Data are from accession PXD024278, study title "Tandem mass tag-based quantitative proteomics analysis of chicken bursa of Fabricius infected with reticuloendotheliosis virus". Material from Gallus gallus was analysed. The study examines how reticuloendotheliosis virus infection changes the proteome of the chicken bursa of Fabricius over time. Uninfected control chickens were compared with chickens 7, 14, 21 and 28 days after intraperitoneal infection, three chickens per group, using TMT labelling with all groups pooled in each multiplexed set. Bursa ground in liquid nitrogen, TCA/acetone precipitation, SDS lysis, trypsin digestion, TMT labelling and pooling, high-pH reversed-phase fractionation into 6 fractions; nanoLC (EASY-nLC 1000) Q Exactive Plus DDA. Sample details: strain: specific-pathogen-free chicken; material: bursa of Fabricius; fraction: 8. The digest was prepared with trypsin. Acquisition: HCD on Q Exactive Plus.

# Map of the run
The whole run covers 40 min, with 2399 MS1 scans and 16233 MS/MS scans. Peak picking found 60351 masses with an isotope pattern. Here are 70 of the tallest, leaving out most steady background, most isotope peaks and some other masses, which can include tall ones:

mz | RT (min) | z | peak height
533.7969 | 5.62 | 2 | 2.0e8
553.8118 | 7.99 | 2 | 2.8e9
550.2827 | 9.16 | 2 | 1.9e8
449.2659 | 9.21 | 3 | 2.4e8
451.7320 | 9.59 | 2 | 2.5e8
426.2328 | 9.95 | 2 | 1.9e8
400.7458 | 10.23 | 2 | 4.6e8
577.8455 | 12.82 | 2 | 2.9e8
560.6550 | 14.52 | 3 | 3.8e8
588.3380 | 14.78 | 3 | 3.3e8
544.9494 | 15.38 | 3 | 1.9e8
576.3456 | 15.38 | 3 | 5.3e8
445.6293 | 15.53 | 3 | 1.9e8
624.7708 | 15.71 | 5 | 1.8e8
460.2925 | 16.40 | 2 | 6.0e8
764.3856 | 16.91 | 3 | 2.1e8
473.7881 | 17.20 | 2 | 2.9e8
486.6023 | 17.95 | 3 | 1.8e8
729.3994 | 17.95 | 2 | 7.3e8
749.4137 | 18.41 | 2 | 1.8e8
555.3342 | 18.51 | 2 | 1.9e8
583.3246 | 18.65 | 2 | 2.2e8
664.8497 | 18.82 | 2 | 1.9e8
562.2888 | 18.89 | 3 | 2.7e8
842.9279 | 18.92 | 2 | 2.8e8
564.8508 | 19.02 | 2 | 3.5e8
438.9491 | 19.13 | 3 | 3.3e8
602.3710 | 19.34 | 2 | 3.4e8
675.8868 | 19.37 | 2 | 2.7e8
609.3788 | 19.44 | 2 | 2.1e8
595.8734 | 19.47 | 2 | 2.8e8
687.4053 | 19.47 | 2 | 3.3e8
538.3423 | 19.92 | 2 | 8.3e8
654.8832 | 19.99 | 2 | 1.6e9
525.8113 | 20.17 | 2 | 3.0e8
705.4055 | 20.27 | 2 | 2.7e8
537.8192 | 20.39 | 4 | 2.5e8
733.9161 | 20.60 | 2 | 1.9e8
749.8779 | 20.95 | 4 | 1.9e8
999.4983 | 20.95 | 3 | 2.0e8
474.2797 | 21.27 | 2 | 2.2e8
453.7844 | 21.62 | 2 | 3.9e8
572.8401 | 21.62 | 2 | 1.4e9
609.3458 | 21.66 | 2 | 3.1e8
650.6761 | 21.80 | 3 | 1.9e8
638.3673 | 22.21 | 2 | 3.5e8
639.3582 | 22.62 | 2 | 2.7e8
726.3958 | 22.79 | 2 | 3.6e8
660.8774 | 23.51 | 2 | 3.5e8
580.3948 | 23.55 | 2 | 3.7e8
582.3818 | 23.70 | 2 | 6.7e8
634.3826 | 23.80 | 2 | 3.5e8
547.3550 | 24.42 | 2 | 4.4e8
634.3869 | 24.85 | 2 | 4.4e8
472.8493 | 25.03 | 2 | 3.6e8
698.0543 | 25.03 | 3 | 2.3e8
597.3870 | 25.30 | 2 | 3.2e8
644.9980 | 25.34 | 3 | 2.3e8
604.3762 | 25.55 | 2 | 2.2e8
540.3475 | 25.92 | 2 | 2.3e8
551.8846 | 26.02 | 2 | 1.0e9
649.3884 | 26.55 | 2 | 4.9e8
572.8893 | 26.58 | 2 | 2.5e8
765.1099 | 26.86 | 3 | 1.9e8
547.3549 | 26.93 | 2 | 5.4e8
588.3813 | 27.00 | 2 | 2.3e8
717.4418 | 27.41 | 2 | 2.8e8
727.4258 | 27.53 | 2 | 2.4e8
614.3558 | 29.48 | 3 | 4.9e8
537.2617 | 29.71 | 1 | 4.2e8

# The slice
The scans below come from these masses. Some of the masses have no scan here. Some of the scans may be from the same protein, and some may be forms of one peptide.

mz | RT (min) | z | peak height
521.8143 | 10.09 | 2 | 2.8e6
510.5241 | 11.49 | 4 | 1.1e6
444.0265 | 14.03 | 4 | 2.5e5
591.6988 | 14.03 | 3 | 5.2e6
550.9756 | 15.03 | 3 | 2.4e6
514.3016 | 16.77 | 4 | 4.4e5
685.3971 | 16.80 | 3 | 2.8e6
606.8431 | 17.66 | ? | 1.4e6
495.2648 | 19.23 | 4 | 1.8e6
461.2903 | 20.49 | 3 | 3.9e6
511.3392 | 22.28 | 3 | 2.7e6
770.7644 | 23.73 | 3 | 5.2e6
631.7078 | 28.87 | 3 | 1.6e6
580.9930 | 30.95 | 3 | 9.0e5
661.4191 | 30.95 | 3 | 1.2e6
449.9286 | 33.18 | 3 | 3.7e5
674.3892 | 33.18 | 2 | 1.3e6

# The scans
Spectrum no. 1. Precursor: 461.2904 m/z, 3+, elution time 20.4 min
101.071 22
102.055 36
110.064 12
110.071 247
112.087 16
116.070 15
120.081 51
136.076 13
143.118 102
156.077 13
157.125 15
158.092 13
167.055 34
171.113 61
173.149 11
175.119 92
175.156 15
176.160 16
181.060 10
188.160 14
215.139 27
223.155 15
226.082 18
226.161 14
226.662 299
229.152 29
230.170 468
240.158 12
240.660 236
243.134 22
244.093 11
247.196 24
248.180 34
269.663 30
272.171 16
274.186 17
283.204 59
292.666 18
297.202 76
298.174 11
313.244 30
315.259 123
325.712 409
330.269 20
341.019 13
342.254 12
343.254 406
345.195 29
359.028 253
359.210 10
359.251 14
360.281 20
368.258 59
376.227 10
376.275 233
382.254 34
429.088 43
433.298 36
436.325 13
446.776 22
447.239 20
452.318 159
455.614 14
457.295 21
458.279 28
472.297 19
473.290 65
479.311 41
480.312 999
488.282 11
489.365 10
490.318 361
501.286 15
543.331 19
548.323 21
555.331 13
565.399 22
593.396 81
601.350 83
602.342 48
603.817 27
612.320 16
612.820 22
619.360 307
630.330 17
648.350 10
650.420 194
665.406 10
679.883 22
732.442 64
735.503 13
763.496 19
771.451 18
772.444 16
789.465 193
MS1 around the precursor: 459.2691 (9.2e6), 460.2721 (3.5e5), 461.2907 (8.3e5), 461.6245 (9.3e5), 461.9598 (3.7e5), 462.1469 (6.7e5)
Leading candidate: (tmt)-LHIGLENK(tmt)
Confidence: near certain, 99%
Alternative assignments: none
Source protein: Unconventional myosin-Va (MYO5A, Q02440)
Peaks accounted for:
* 376.275 = y1
* 490.318 = y2
* 619.360 = y3
* 732.442 = y4
* 789.465 = y5
* 343.254 = b1
* 480.312 = b2
* 240.660 = b2++
* 593.396 = b3
* 297.202 = b3++
* 650.420 = b4
* 325.712 = b4++
* 763.496 = b5
* 382.254 = b5++
* 446.776 = b6++
* 359.251 = y1-NH3
* 473.290 = y2-NH3
* 601.350 = y3-H2O
* 771.451 = y5-H2O
* 772.444 = y5-NH3
* 315.259 = a1
* 452.318 = a2
* 565.399 = a3
* 735.503 = a5
* 455.614 = precursor-NH3+++
* 143.118 = internal-IG-CO
* 171.113 = internal-IG
* 215.139 = internal-LE-CO
* 226.082 = internal-EN-H2O
* 243.134 = internal-LE
* 244.093 = internal-EN
* 102.055 = immonium E
* 110.071 = immonium H
* 230.170 = cleaved tag

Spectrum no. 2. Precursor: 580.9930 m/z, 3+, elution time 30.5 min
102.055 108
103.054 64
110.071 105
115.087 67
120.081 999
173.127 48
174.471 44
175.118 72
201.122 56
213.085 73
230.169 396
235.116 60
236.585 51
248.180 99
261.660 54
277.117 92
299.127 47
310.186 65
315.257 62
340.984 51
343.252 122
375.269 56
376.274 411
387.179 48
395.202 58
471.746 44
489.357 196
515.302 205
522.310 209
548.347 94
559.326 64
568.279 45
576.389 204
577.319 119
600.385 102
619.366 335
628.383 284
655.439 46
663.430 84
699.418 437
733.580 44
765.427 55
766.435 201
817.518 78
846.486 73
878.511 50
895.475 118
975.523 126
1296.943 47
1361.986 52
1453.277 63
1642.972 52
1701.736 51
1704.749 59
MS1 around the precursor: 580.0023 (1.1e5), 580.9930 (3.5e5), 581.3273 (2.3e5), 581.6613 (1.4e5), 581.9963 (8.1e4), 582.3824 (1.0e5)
Leading candidate: (tmt)-DLGLAFEFPPHIR
Confidence: near certain, 98%
Alternative assignments: none
Source protein: ATP-dependent RNA helicase DDX1 (DDX1, Q90WU3)
Peaks accounted for:
* 175.118 = y1
* 522.310 = y4
* 261.660 = y4++
* 619.366 = y5
* 310.186 = y5++
* 766.435 = y6
* 895.475 = y7
* 515.302 = b3
* 628.383 = b4
* 699.418 = b5
* 846.486 = b6
* 975.523 = b7
* 600.385 = a4
* 235.116 = internal-PH
* 277.117 = internal-FE
* 102.055 = immonium E
* 110.071 = immonium H
* 120.081 = immonium F
* 230.169 = cleaved tag

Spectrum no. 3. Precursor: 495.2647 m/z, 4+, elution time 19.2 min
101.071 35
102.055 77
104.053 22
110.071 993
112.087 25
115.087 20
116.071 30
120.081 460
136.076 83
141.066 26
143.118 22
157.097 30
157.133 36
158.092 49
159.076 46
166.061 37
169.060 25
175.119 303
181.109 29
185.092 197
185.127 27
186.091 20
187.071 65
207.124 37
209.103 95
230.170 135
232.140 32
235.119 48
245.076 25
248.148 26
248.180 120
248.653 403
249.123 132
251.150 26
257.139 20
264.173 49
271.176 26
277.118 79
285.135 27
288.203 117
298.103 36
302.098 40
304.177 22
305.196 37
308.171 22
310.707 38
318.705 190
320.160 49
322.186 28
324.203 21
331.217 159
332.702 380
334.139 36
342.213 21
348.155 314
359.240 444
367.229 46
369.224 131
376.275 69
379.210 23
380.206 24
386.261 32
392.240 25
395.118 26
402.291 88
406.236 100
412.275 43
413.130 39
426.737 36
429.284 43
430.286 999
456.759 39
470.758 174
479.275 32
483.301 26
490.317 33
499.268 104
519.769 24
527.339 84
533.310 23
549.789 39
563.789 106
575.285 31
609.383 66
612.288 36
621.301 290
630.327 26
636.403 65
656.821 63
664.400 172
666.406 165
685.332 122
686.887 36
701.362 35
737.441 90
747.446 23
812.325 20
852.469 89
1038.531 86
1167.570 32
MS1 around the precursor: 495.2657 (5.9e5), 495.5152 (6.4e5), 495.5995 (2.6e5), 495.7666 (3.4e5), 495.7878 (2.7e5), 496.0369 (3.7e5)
Leading candidate: (tmt)-TVPHFEGEDAGLHALR
Confidence: near certain, 99%
Alternative assignments: none
Source protein: TRAF-type zinc finger domain-containing protein 1 (TRAFD1, A0A1D5NZ72)
Peaks accounted for:
* 175.119 = y1
* 288.203 = y2
* 359.240 = y3
* 248.653 = y4++
* 609.383 = y5
* 305.196 = y5++
* 666.406 = y6
* 737.441 = y7
* 369.224 = y7++
* 852.469 = y8
* 426.737 = y8++
* 1038.531 = y10
* 519.769 = y10++
* 1167.570 = y11
* 331.217 = b1
* 430.286 = b2
* 527.339 = b3
* 664.400 = b4
* 332.702 = b4++
* 406.236 = b5++
* 470.758 = b6++
* 499.268 = b7++
* 563.789 = b8++
* 621.301 = b9++
* 656.821 = b10++
* 685.332 = b11++
* 158.092 = y1-NH3
* 271.176 = y2-NH3
* 342.213 = y3-NH3
* 479.275 = y4-NH3
* 575.285 = y11-H2O++
* 412.275 = b2-H2O
* 402.291 = a2
* 636.403 = a4
* 157.133 = internal-AL-CO
* 159.076 = internal-EG-CO
* 169.060 = internal-EG-H2O
* 181.109 = internal-HA-CO
* 185.127 = internal-AL
* 187.071 = internal-EG
* 207.124 = internal-PH-CO
* 209.103 = internal-HA
* 235.119 = internal-PH
* 245.076 = internal-ED
* 249.123 = internal-FE-CO
* 251.150 = internal-LH
* 257.139 = internal-HF-CO
* 277.118 = internal-FE
* 285.135 = internal-HF
* 302.098 = internal-GED
* 308.171 = internal-GLH
* 322.186 = internal-LHA
* 334.139 = internal-FEG
* 379.210 = internal-AGLH
* 102.055 = immonium E
* 110.071 = immonium H
* 112.087 = immonium R-NH3
* 120.081 = immonium F
* 230.170 = cleaved tag

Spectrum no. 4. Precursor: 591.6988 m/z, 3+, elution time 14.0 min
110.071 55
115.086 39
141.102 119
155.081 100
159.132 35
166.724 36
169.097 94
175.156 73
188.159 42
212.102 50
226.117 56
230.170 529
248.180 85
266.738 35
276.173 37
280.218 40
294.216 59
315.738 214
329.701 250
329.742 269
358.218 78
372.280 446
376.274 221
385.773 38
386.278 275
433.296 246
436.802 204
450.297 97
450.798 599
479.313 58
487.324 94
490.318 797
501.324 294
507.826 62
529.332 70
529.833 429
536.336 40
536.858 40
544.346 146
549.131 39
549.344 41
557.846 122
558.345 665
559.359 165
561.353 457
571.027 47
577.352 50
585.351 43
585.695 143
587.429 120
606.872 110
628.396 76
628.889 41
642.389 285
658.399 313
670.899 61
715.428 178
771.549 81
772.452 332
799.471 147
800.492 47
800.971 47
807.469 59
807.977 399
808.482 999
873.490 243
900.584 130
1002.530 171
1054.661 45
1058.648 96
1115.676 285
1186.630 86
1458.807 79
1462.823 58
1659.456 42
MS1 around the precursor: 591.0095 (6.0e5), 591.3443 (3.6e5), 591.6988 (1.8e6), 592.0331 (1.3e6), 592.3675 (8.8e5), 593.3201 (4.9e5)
Leading candidate: (tmt)-K(tmt)AIETGGPAGGK(tmt)
Confidence: near certain, 99%
Alternative assignments: none
Source protein: Poly [ADP-ribose] polymerase (PARP1, A0A8V0Z8L1)
Peaks accounted for:
* 376.274 = y1
* 433.296 = y2
* 490.318 = y3
* 561.353 = y4
* 658.399 = y5
* 715.428 = y6
* 358.218 = y6++
* 772.452 = y7
* 873.490 = y8
* 1002.530 = y9
* 587.429 = b1
* 294.216 = b1++
* 329.742 = b2++
* 771.549 = b3
* 386.278 = b3++
* 900.584 = b4
* 450.798 = b4++
* 501.324 = b5++
* 1058.648 = b6
* 529.833 = b6++
* 1115.676 = b7
* 558.345 = b7++
* 606.872 = b8++
* 642.389 = b9++
* 670.899 = b10++
* 549.344 = b7-H2O++
* 585.695 = precursor-H2O+++
* 141.102 = internal-PA-CO
* 155.081 = internal-GP
* 169.097 = internal-PA
* 212.102 = internal-GGP
* 226.117 = internal-GPA
* 230.170 = cleaved tag

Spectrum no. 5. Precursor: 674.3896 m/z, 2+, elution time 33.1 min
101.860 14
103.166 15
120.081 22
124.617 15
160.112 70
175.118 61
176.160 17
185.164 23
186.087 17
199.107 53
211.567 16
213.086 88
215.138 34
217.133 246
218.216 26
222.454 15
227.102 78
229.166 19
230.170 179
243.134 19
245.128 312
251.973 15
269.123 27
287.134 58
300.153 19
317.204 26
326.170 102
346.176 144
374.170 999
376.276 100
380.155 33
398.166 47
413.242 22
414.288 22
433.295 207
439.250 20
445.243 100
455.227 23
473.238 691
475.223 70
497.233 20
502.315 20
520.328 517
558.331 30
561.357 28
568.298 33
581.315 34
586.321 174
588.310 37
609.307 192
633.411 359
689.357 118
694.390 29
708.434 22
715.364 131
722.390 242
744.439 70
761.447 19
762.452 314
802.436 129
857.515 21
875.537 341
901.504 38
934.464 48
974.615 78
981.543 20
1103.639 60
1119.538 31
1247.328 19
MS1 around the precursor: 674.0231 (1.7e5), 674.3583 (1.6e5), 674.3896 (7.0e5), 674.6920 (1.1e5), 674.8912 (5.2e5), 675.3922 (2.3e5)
Leading candidate: (tmt)-VC(cam)PELSGK(tmt)
Confidence: likely, 70%
Alternative assignments: none
Source protein: Myomesin-1 (MYOM1, A0A8V0X547), if the peptide is right
Peaks accounted for:
* 376.276 = y1
* 433.295 = y2
* 520.328 = y3
* 633.411 = y4
* 762.452 = y5
* 586.321 = b3
* 715.364 = b4
* 502.315 = y3-H2O
* 744.439 = y5-H2O
* 558.331 = a3
* 230.170 = cleaved tag

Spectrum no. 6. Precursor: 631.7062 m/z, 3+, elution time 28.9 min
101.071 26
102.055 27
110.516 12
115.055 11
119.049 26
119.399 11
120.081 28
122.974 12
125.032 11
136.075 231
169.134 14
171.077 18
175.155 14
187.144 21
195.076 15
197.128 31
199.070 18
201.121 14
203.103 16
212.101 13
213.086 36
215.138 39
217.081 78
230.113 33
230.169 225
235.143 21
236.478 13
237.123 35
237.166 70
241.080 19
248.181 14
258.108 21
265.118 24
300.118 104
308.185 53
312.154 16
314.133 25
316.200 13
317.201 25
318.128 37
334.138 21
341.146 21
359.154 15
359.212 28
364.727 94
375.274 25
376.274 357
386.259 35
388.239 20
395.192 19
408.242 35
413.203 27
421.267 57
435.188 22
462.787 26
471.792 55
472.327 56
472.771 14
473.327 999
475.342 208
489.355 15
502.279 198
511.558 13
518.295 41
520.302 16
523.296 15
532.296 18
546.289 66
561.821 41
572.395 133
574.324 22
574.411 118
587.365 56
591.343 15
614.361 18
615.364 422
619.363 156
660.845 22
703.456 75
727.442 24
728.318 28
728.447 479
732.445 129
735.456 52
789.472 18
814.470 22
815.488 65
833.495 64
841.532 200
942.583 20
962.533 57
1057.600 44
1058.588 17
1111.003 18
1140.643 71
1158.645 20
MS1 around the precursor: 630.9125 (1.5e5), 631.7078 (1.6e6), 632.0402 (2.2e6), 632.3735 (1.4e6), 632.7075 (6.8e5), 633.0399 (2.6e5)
Leading candidate: (tmt)-SANILLTDTYVPK(tmt)
Confidence: near certain, 99%
Alternative assignments: none
Source protein: Interleukin-1 receptor-associated kinase 4 (IRAK4, A0A8V0XDR5)
Peaks accounted for:
* 376.274 = y1
* 473.327 = y2
* 237.166 = y2++
* 572.395 = y3
* 735.456 = y4
* 317.201 = b1
* 388.239 = b2
* 502.279 = b3
* 615.364 = b4
* 728.447 = b5
* 841.532 = b6
* 942.583 = b7
* 1057.600 = b8
* 1158.645 = b9
* 574.324 = y8-H2O++
* 1140.643 = b9-H2O
* 587.365 = a4
* 169.134 = internal-VP-CO
* 187.144 = internal-LT-CO
* 197.128 = internal-VP
* 199.070 = internal-TD-H2O
* 215.138 = internal-LT
* 217.081 = internal-TD
* 237.123 = internal-TY-CO
* 265.118 = internal-TY
* 300.118 = internal-TDT-H2O
* 318.128 = internal-TDT
* 136.075 = immonium Y
* 230.169 = cleaved tag

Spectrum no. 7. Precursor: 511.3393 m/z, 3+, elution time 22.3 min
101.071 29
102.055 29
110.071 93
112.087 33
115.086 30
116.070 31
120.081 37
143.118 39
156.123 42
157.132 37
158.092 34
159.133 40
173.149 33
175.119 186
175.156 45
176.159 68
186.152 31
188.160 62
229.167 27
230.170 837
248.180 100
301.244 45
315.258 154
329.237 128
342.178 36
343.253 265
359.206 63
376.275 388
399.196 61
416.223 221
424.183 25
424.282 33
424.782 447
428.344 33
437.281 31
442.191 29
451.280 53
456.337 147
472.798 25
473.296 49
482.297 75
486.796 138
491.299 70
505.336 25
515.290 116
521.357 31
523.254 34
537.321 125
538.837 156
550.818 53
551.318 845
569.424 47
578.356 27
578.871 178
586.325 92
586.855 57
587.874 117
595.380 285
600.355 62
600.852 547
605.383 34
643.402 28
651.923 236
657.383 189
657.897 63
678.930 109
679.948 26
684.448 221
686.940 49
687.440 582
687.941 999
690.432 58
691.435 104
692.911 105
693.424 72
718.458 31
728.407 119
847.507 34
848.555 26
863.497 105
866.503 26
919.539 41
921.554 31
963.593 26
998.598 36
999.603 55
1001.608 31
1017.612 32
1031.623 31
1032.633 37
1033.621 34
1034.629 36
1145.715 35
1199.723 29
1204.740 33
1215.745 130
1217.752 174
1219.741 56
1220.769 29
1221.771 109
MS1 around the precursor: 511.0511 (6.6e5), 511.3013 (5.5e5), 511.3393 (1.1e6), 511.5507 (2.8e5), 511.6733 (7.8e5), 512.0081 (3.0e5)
Leading candidate: (tmt)-LILDK(tmt)DK(tmt)
Confidence: near certain, 99%
Alternative assignments: none
Source protein: Unconventional myosin-Va (MYO5A, Q02440)
Peaks accounted for:
* 376.275 = y1
* 491.299 = y2
* 848.555 = y3
* 424.782 = y3++
* 963.593 = y4
* 482.297 = y4++
* 538.837 = y5++
* 595.380 = y6++
* 343.253 = b1
* 456.337 = b2
* 569.424 = b3
* 684.448 = b4
* 521.357 = b5++
* 578.871 = b6++
* 473.296 = y2-H2O
* 315.258 = a1
* 428.344 = a2
* 505.336 = precursor-H2O+++
* 230.170 = cleaved tag

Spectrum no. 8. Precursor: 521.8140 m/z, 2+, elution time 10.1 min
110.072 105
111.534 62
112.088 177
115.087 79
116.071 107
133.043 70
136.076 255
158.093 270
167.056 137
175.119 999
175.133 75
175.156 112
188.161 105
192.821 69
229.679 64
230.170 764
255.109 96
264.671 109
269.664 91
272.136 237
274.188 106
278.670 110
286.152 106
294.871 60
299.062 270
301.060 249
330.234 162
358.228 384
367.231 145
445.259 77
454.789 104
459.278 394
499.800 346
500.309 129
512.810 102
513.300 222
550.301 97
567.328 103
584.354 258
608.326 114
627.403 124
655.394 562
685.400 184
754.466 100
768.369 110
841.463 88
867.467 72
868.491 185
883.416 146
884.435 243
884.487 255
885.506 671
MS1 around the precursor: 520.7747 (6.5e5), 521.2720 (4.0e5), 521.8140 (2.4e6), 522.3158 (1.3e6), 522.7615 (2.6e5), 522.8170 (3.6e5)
Leading candidate: (tmt)-QTPVVNR
Confidence: likely, 65%
Alternative assignments: none
Source protein: SURP and G-patch domain-containing protein 1 (SUGP1, A0A8V1AGU6), if the peptide is right
Peaks accounted for:
* 175.119 = y1
* 584.354 = y5
* 685.400 = y6
* 358.228 = b1
* 459.278 = b2
* 655.394 = b4
* 754.466 = b5
* 158.093 = y1-NH3
* 272.136 = y2-NH3
* 567.328 = y5-NH3
* 330.234 = a1
* 627.403 = a4
* 512.810 = precursor-H2O++
* 513.300 = precursor-NH3++
* 112.088 = immonium R-NH3
* 230.170 = cleaved tag

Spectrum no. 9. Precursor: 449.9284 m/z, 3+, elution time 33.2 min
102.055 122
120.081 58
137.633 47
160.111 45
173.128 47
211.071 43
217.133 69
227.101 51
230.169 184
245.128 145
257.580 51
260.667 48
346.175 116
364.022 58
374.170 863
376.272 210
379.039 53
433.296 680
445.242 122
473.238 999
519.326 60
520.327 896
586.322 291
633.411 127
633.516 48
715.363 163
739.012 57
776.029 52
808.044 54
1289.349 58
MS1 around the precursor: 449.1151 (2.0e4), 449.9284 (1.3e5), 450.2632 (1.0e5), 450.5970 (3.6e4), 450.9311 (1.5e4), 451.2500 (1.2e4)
Leading candidate: (tmt)-VC(cam)PELSGK(tmt)
Confidence: very likely, 90%
Alternative assignments: none
Source protein: Myomesin-1 (MYOM1, A0A8V0X547)
Peaks accounted for:
* 376.272 = y1
* 433.296 = y2
* 520.327 = y3
* 260.667 = y3++
* 633.411 = y4
* 586.322 = b3
* 715.363 = b4
* 227.101 = internal-PE
* 102.055 = immonium E
* 230.169 = cleaved tag

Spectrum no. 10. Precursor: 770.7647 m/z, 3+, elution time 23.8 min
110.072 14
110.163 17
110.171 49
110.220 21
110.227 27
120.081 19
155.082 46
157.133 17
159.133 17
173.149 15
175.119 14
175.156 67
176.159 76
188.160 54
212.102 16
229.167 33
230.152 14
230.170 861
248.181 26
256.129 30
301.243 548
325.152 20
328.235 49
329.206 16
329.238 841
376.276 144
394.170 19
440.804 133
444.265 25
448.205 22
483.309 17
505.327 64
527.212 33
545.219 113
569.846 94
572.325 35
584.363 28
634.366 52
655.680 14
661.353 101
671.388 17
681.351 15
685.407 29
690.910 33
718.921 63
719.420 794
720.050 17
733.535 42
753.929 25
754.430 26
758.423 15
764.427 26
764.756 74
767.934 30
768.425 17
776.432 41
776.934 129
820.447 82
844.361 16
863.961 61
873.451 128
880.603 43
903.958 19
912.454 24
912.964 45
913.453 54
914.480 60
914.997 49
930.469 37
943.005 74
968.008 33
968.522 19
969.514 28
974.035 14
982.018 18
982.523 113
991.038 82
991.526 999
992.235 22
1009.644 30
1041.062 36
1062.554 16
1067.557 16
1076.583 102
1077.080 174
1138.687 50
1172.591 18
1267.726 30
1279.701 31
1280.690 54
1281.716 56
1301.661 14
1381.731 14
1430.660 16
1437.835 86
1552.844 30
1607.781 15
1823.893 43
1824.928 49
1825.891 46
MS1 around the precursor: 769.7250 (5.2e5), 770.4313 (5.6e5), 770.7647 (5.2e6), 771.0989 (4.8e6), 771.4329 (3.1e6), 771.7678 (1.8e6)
Leading candidate: (tmt)-VPGTSSN(deam)GLEEEFK(tmt)K(tmt)
Confidence: near certain, 99%
Alternative assignments: none
Source protein: Receptor-type tyrosine-protein phosphatase alpha (PTPRA, A0A8V0YWD3)
Peaks accounted for:
* 376.276 = y1
* 733.535 = y2
* 880.603 = y3
* 440.804 = y3++
* 1009.644 = y4
* 505.327 = y4++
* 1138.687 = y5
* 569.846 = y5++
* 1267.726 = y6
* 634.366 = y6++
* 690.910 = y7++
* 1437.835 = y8
* 719.420 = y8++
* 1552.844 = y9
* 776.934 = y9++
* 820.447 = y10++
* 863.961 = y11++
* 914.480 = y12++
* 943.005 = y13++
* 991.526 = y14++
* 661.353 = y14+++
* 329.238 = b1
* 483.309 = b3
* 584.363 = b4
* 671.388 = b5
* 758.423 = b6
* 873.451 = b7
* 930.469 = b8
* 1172.591 = b10
* 1301.661 = b11
* 1430.660 = b12
* 968.008 = b14++
* 767.934 = y9-H2O++
* 768.425 = y9-NH3++
* 982.523 = y14-H2O++
* 912.454 = b8-H2O
* 913.453 = b8-NH3
* 301.243 = a1
* 764.756 = precursor-H2O+++
* 155.082 = internal-PG
* 256.129 = internal-PGT
* 545.219 = internal-PGTSSN(deam)
* 120.081 = immonium F
* 230.170 = cleaved tag

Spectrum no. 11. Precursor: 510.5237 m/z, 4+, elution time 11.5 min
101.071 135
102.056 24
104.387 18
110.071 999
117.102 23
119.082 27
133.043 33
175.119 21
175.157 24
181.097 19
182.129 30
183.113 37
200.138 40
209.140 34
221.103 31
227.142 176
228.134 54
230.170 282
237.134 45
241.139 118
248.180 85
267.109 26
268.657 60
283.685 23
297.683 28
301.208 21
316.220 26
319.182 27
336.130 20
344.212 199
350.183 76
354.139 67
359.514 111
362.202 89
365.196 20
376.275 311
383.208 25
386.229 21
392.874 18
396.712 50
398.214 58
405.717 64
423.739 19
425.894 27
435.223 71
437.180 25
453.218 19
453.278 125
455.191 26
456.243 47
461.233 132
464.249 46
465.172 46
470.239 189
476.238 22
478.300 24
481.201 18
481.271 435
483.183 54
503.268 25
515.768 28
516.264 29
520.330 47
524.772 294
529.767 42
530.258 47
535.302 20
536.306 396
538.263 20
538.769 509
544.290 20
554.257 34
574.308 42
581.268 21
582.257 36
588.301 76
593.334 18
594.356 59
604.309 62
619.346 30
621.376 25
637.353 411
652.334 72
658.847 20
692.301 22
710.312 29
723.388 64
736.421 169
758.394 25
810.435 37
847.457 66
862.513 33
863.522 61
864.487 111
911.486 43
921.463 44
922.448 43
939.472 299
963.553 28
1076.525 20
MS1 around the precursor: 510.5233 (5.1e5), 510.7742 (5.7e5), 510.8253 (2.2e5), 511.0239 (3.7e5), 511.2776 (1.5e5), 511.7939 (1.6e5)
Leading candidate: (tmt)-NHIESEHVQVTC(cam)K(tmt)
Confidence: near certain, 99%
Alternative assignments: none
Source protein: TRAF-type zinc finger domain-containing protein 1 (TRAFD1, A0A1D5NZ72)
Peaks accounted for:
* 376.275 = y1
* 536.306 = y2
* 268.657 = y2++
* 637.353 = y3
* 319.182 = y3++
* 736.421 = y4
* 864.487 = y5
* 963.553 = y6
* 658.847 = y9++
* 344.212 = b1
* 481.271 = b2
* 241.139 = b2++
* 594.356 = b3
* 297.683 = b3++
* 362.202 = b4++
* 810.435 = b5
* 405.717 = b5++
* 939.472 = b6
* 470.239 = b6++
* 1076.525 = b7
* 538.769 = b7++
* 359.514 = b7+++
* 588.301 = b8++
* 652.334 = b9++
* 435.223 = b9+++
* 619.346 = y3-H2O
* 847.457 = y5-NH3
* 423.739 = y5-H2O++
* 464.249 = b2-NH3
* 396.712 = b5-H2O++
* 921.463 = b6-H2O
* 922.448 = b6-NH3
* 461.233 = b6-H2O++
* 529.767 = b7-H2O++
* 530.258 = b7-NH3++
* 316.220 = a1
* 453.278 = a2
* 200.138 = internal-VQ-CO
* 209.140 = internal-HV-CO
* 228.134 = internal-VQ
* 237.134 = internal-HV
* 267.109 = internal-EH
* 336.130 = internal-SEH-H2O
* 354.139 = internal-SEH
* 365.196 = internal-HVQ
* 483.183 = internal-ESEH
* 101.071 = immonium Q
* 102.056 = immonium E
* 110.071 = immonium H
* 133.043 = immonium C(cam)
* 230.170 = cleaved tag

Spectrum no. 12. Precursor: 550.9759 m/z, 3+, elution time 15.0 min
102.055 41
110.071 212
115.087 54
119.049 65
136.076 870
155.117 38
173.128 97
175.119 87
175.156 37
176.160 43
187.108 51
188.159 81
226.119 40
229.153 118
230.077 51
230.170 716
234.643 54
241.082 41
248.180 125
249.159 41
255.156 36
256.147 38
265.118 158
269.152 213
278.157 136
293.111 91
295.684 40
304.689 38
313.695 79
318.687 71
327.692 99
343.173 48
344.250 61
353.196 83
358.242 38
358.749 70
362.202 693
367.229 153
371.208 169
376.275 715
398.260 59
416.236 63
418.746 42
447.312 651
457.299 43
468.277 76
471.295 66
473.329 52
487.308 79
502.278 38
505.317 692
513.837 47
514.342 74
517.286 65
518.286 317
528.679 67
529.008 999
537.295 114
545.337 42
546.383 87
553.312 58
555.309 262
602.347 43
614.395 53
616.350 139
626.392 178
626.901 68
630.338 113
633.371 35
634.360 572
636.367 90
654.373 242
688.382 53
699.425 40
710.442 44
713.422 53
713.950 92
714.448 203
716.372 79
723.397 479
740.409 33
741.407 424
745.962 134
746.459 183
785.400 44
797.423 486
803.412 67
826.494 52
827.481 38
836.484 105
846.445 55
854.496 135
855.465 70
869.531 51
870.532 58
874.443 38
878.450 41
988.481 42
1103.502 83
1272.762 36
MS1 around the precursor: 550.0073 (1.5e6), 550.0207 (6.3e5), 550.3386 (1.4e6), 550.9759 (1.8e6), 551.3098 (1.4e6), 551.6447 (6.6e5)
Leading candidate: (tmt)-HTSVSIYEEK(tmt)
Confidence: near certain, 99%
Alternative assignments: none
Source protein: Cysteine-rich protein 2-binding protein (KAT14, A0A8V0ZEF4)
Peaks accounted for:
* 376.275 = y1
* 505.317 = y2
* 634.360 = y3
* 797.423 = y4
* 367.229 = b1
* 468.277 = b2
* 234.643 = b2++
* 555.309 = b3
* 278.157 = b3++
* 654.373 = b4
* 327.692 = b4++
* 741.407 = b5
* 371.208 = b5++
* 854.496 = b6
* 487.308 = y2-H2O
* 616.350 = y3-H2O
* 537.295 = b3-H2O
* 269.152 = b3-H2O++
* 636.367 = b4-H2O
* 318.687 = b4-H2O++
* 723.397 = b5-H2O
* 362.202 = b5-H2O++
* 836.484 = b6-H2O
* 418.746 = b6-H2O++
* 826.494 = a6
* 187.108 = internal-SV
* 265.118 = internal-YE-CO
* 293.111 = internal-YE
* 102.055 = immonium E
* 110.071 = immonium H
* 136.076 = immonium Y
* 230.170 = cleaved tag

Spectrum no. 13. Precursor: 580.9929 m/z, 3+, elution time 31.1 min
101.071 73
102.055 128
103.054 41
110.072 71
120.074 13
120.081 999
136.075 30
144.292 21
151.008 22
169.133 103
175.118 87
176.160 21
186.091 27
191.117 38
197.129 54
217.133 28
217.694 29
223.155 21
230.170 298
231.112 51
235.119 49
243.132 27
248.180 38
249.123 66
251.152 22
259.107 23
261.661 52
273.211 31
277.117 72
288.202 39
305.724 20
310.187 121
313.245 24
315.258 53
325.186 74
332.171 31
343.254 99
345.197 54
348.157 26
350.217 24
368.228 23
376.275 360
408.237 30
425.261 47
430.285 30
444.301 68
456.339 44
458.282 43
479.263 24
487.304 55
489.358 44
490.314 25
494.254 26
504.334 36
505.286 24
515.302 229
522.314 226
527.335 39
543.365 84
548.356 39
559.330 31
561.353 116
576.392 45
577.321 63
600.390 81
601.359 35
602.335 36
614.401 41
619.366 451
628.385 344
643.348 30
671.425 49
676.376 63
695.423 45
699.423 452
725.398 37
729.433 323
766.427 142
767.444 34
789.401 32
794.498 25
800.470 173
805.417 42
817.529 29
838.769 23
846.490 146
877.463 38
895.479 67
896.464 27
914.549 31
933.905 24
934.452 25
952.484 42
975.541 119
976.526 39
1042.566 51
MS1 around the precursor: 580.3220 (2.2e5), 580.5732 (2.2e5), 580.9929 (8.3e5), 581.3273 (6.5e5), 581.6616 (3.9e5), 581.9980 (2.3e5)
The same precursor as scan 2. Shared peaks include scan 2's b6, b7, y1, y4, y4++, y5, y5++ and y7.
Leading candidate: (tmt)-DLGLAFEFPPHIR
Confidence: near certain, 99%
Alternative assignments: none
Source protein: ATP-dependent RNA helicase DDX1 (DDX1, Q90WU3)
Peaks accounted for:
* 175.118 = y1
* 288.202 = y2
* 425.261 = y3
* 522.314 = y4
* 261.661 = y4++
* 619.366 = y5
* 310.187 = y5++
* 895.479 = y7
* 345.197 = b1
* 458.282 = b2
* 515.302 = b3
* 628.385 = b4
* 699.423 = b5
* 846.490 = b6
* 975.541 = b7
* 408.237 = y3-NH3
* 505.286 = y4-NH3
* 602.335 = y5-NH3
* 877.463 = y7-H2O
* 430.285 = a2
* 487.304 = a3
* 600.390 = a4
* 671.425 = a5
* 223.155 = internal-HI-CO
* 235.119 = internal-PH
* 249.123 = internal-FE-CO
* 251.152 = internal-HI
* 259.107 = internal-FE-H2O
* 277.117 = internal-FE
* 332.171 = internal-PPH
* 348.157 = internal-AFE
* 102.055 = immonium E
* 110.072 = immonium H
* 120.081 = immonium F
* 230.170 = cleaved tag

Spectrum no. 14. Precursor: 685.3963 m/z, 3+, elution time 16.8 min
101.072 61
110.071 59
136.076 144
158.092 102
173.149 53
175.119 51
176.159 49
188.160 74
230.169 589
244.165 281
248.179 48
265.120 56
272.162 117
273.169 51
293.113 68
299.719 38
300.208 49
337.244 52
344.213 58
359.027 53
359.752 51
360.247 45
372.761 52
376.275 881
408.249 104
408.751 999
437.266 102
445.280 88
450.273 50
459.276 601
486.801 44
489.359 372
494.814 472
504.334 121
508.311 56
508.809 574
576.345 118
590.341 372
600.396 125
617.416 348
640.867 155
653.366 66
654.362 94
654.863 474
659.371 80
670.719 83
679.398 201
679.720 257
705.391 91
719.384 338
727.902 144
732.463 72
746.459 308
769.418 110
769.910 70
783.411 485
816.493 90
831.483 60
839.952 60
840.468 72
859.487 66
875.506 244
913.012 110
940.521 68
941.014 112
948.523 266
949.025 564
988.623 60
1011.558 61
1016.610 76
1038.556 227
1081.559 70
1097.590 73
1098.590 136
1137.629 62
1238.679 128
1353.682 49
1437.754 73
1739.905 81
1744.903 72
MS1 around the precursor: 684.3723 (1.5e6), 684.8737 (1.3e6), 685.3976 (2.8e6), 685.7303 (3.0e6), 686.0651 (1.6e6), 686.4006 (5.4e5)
Leading candidate: (tmt)-NK(tmt)DTVYEEQIK(tmt)
Confidence: near certain, 99%
Alternative assignments: none
Source protein: Unconventional myosin-Va (MYO5A, Q02440)
Peaks accounted for:
* 376.275 = y1
* 489.359 = y2
* 617.416 = y3
* 746.459 = y4
* 875.506 = y5
* 1038.556 = y6
* 1137.629 = y7
* 1238.679 = y8
* 344.213 = b1
* 816.493 = b3
* 408.751 = b3++
* 459.276 = b4++
* 1016.610 = b5
* 508.809 = b5++
* 590.341 = b6++
* 654.863 = b7++
* 1437.754 = b8
* 719.384 = b8++
* 783.411 = b9++
* 839.952 = b10++
* 600.396 = y3-NH3
* 450.273 = b4-H2O++
* 679.720 = precursor-NH3+++
* 265.120 = internal-YE-CO
* 293.113 = internal-YE
* 101.072 = immonium Q
* 136.076 = immonium Y
* 230.169 = cleaved tag

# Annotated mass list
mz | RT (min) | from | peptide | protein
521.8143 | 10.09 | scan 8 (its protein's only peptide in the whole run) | (tmt)-QTPVVNR (uncertain) | SUGP1, if the peptide is right (rests on one peptide)
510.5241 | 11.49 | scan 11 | (tmt)-NHIESEHVQVTC(cam)K(tmt) | TRAFD1
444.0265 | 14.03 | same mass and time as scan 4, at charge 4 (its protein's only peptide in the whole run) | (tmt)-K(tmt)AIETGGPAGGK(tmt) | PARP1 (rests on one peptide)
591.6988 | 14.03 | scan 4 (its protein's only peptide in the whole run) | (tmt)-K(tmt)AIETGGPAGGK(tmt) | PARP1 (rests on one peptide)
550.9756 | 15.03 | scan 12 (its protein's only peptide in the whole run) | (tmt)-HTSVSIYEEK(tmt) | KAT14 (rests on one peptide)
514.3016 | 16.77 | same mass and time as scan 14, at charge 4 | (tmt)-NK(tmt)DTVYEEQIK(tmt) | MYO5A
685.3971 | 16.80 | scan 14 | (tmt)-NK(tmt)DTVYEEQIK(tmt) | MYO5A
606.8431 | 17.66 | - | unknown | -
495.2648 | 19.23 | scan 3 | (tmt)-TVPHFEGEDAGLHALR | TRAFD1
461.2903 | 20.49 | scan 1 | (tmt)-LHIGLENK(tmt) | MYO5A
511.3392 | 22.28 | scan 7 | (tmt)-LILDK(tmt)DK(tmt) | MYO5A
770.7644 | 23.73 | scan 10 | (tmt)-VPGTSSN(deam)GLEEEFK(tmt)K(tmt) | PTPRA
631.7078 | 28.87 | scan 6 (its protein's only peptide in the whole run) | (tmt)-SANILLTDTYVPK(tmt) | IRAK4 (rests on one peptide)
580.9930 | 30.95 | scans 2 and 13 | (tmt)-DLGLAFEFPPHIR | DDX1
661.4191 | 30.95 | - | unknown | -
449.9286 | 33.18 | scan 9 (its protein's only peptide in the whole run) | (tmt)-VC(cam)PELSGK(tmt) | MYOM1 (rests on one peptide)
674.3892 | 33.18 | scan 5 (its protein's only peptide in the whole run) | (tmt)-VC(cam)PELSGK(tmt) (uncertain) | MYOM1, if the peptide is right (rests on one peptide)

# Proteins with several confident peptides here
- Scans 1, 7 and 14: 3 peptides of Unconventional myosin-Va (MYO5A, Q02440). These scans cover residues 568-578, 735-741 and 922-929 of its 1829 residues.
- Scans 3 and 11: 2 peptides of TRAF-type zinc finger domain-containing protein 1 (TRAFD1, A0A1D5NZ72). These scans cover residues 52-64 and 144-159 of its 582 residues.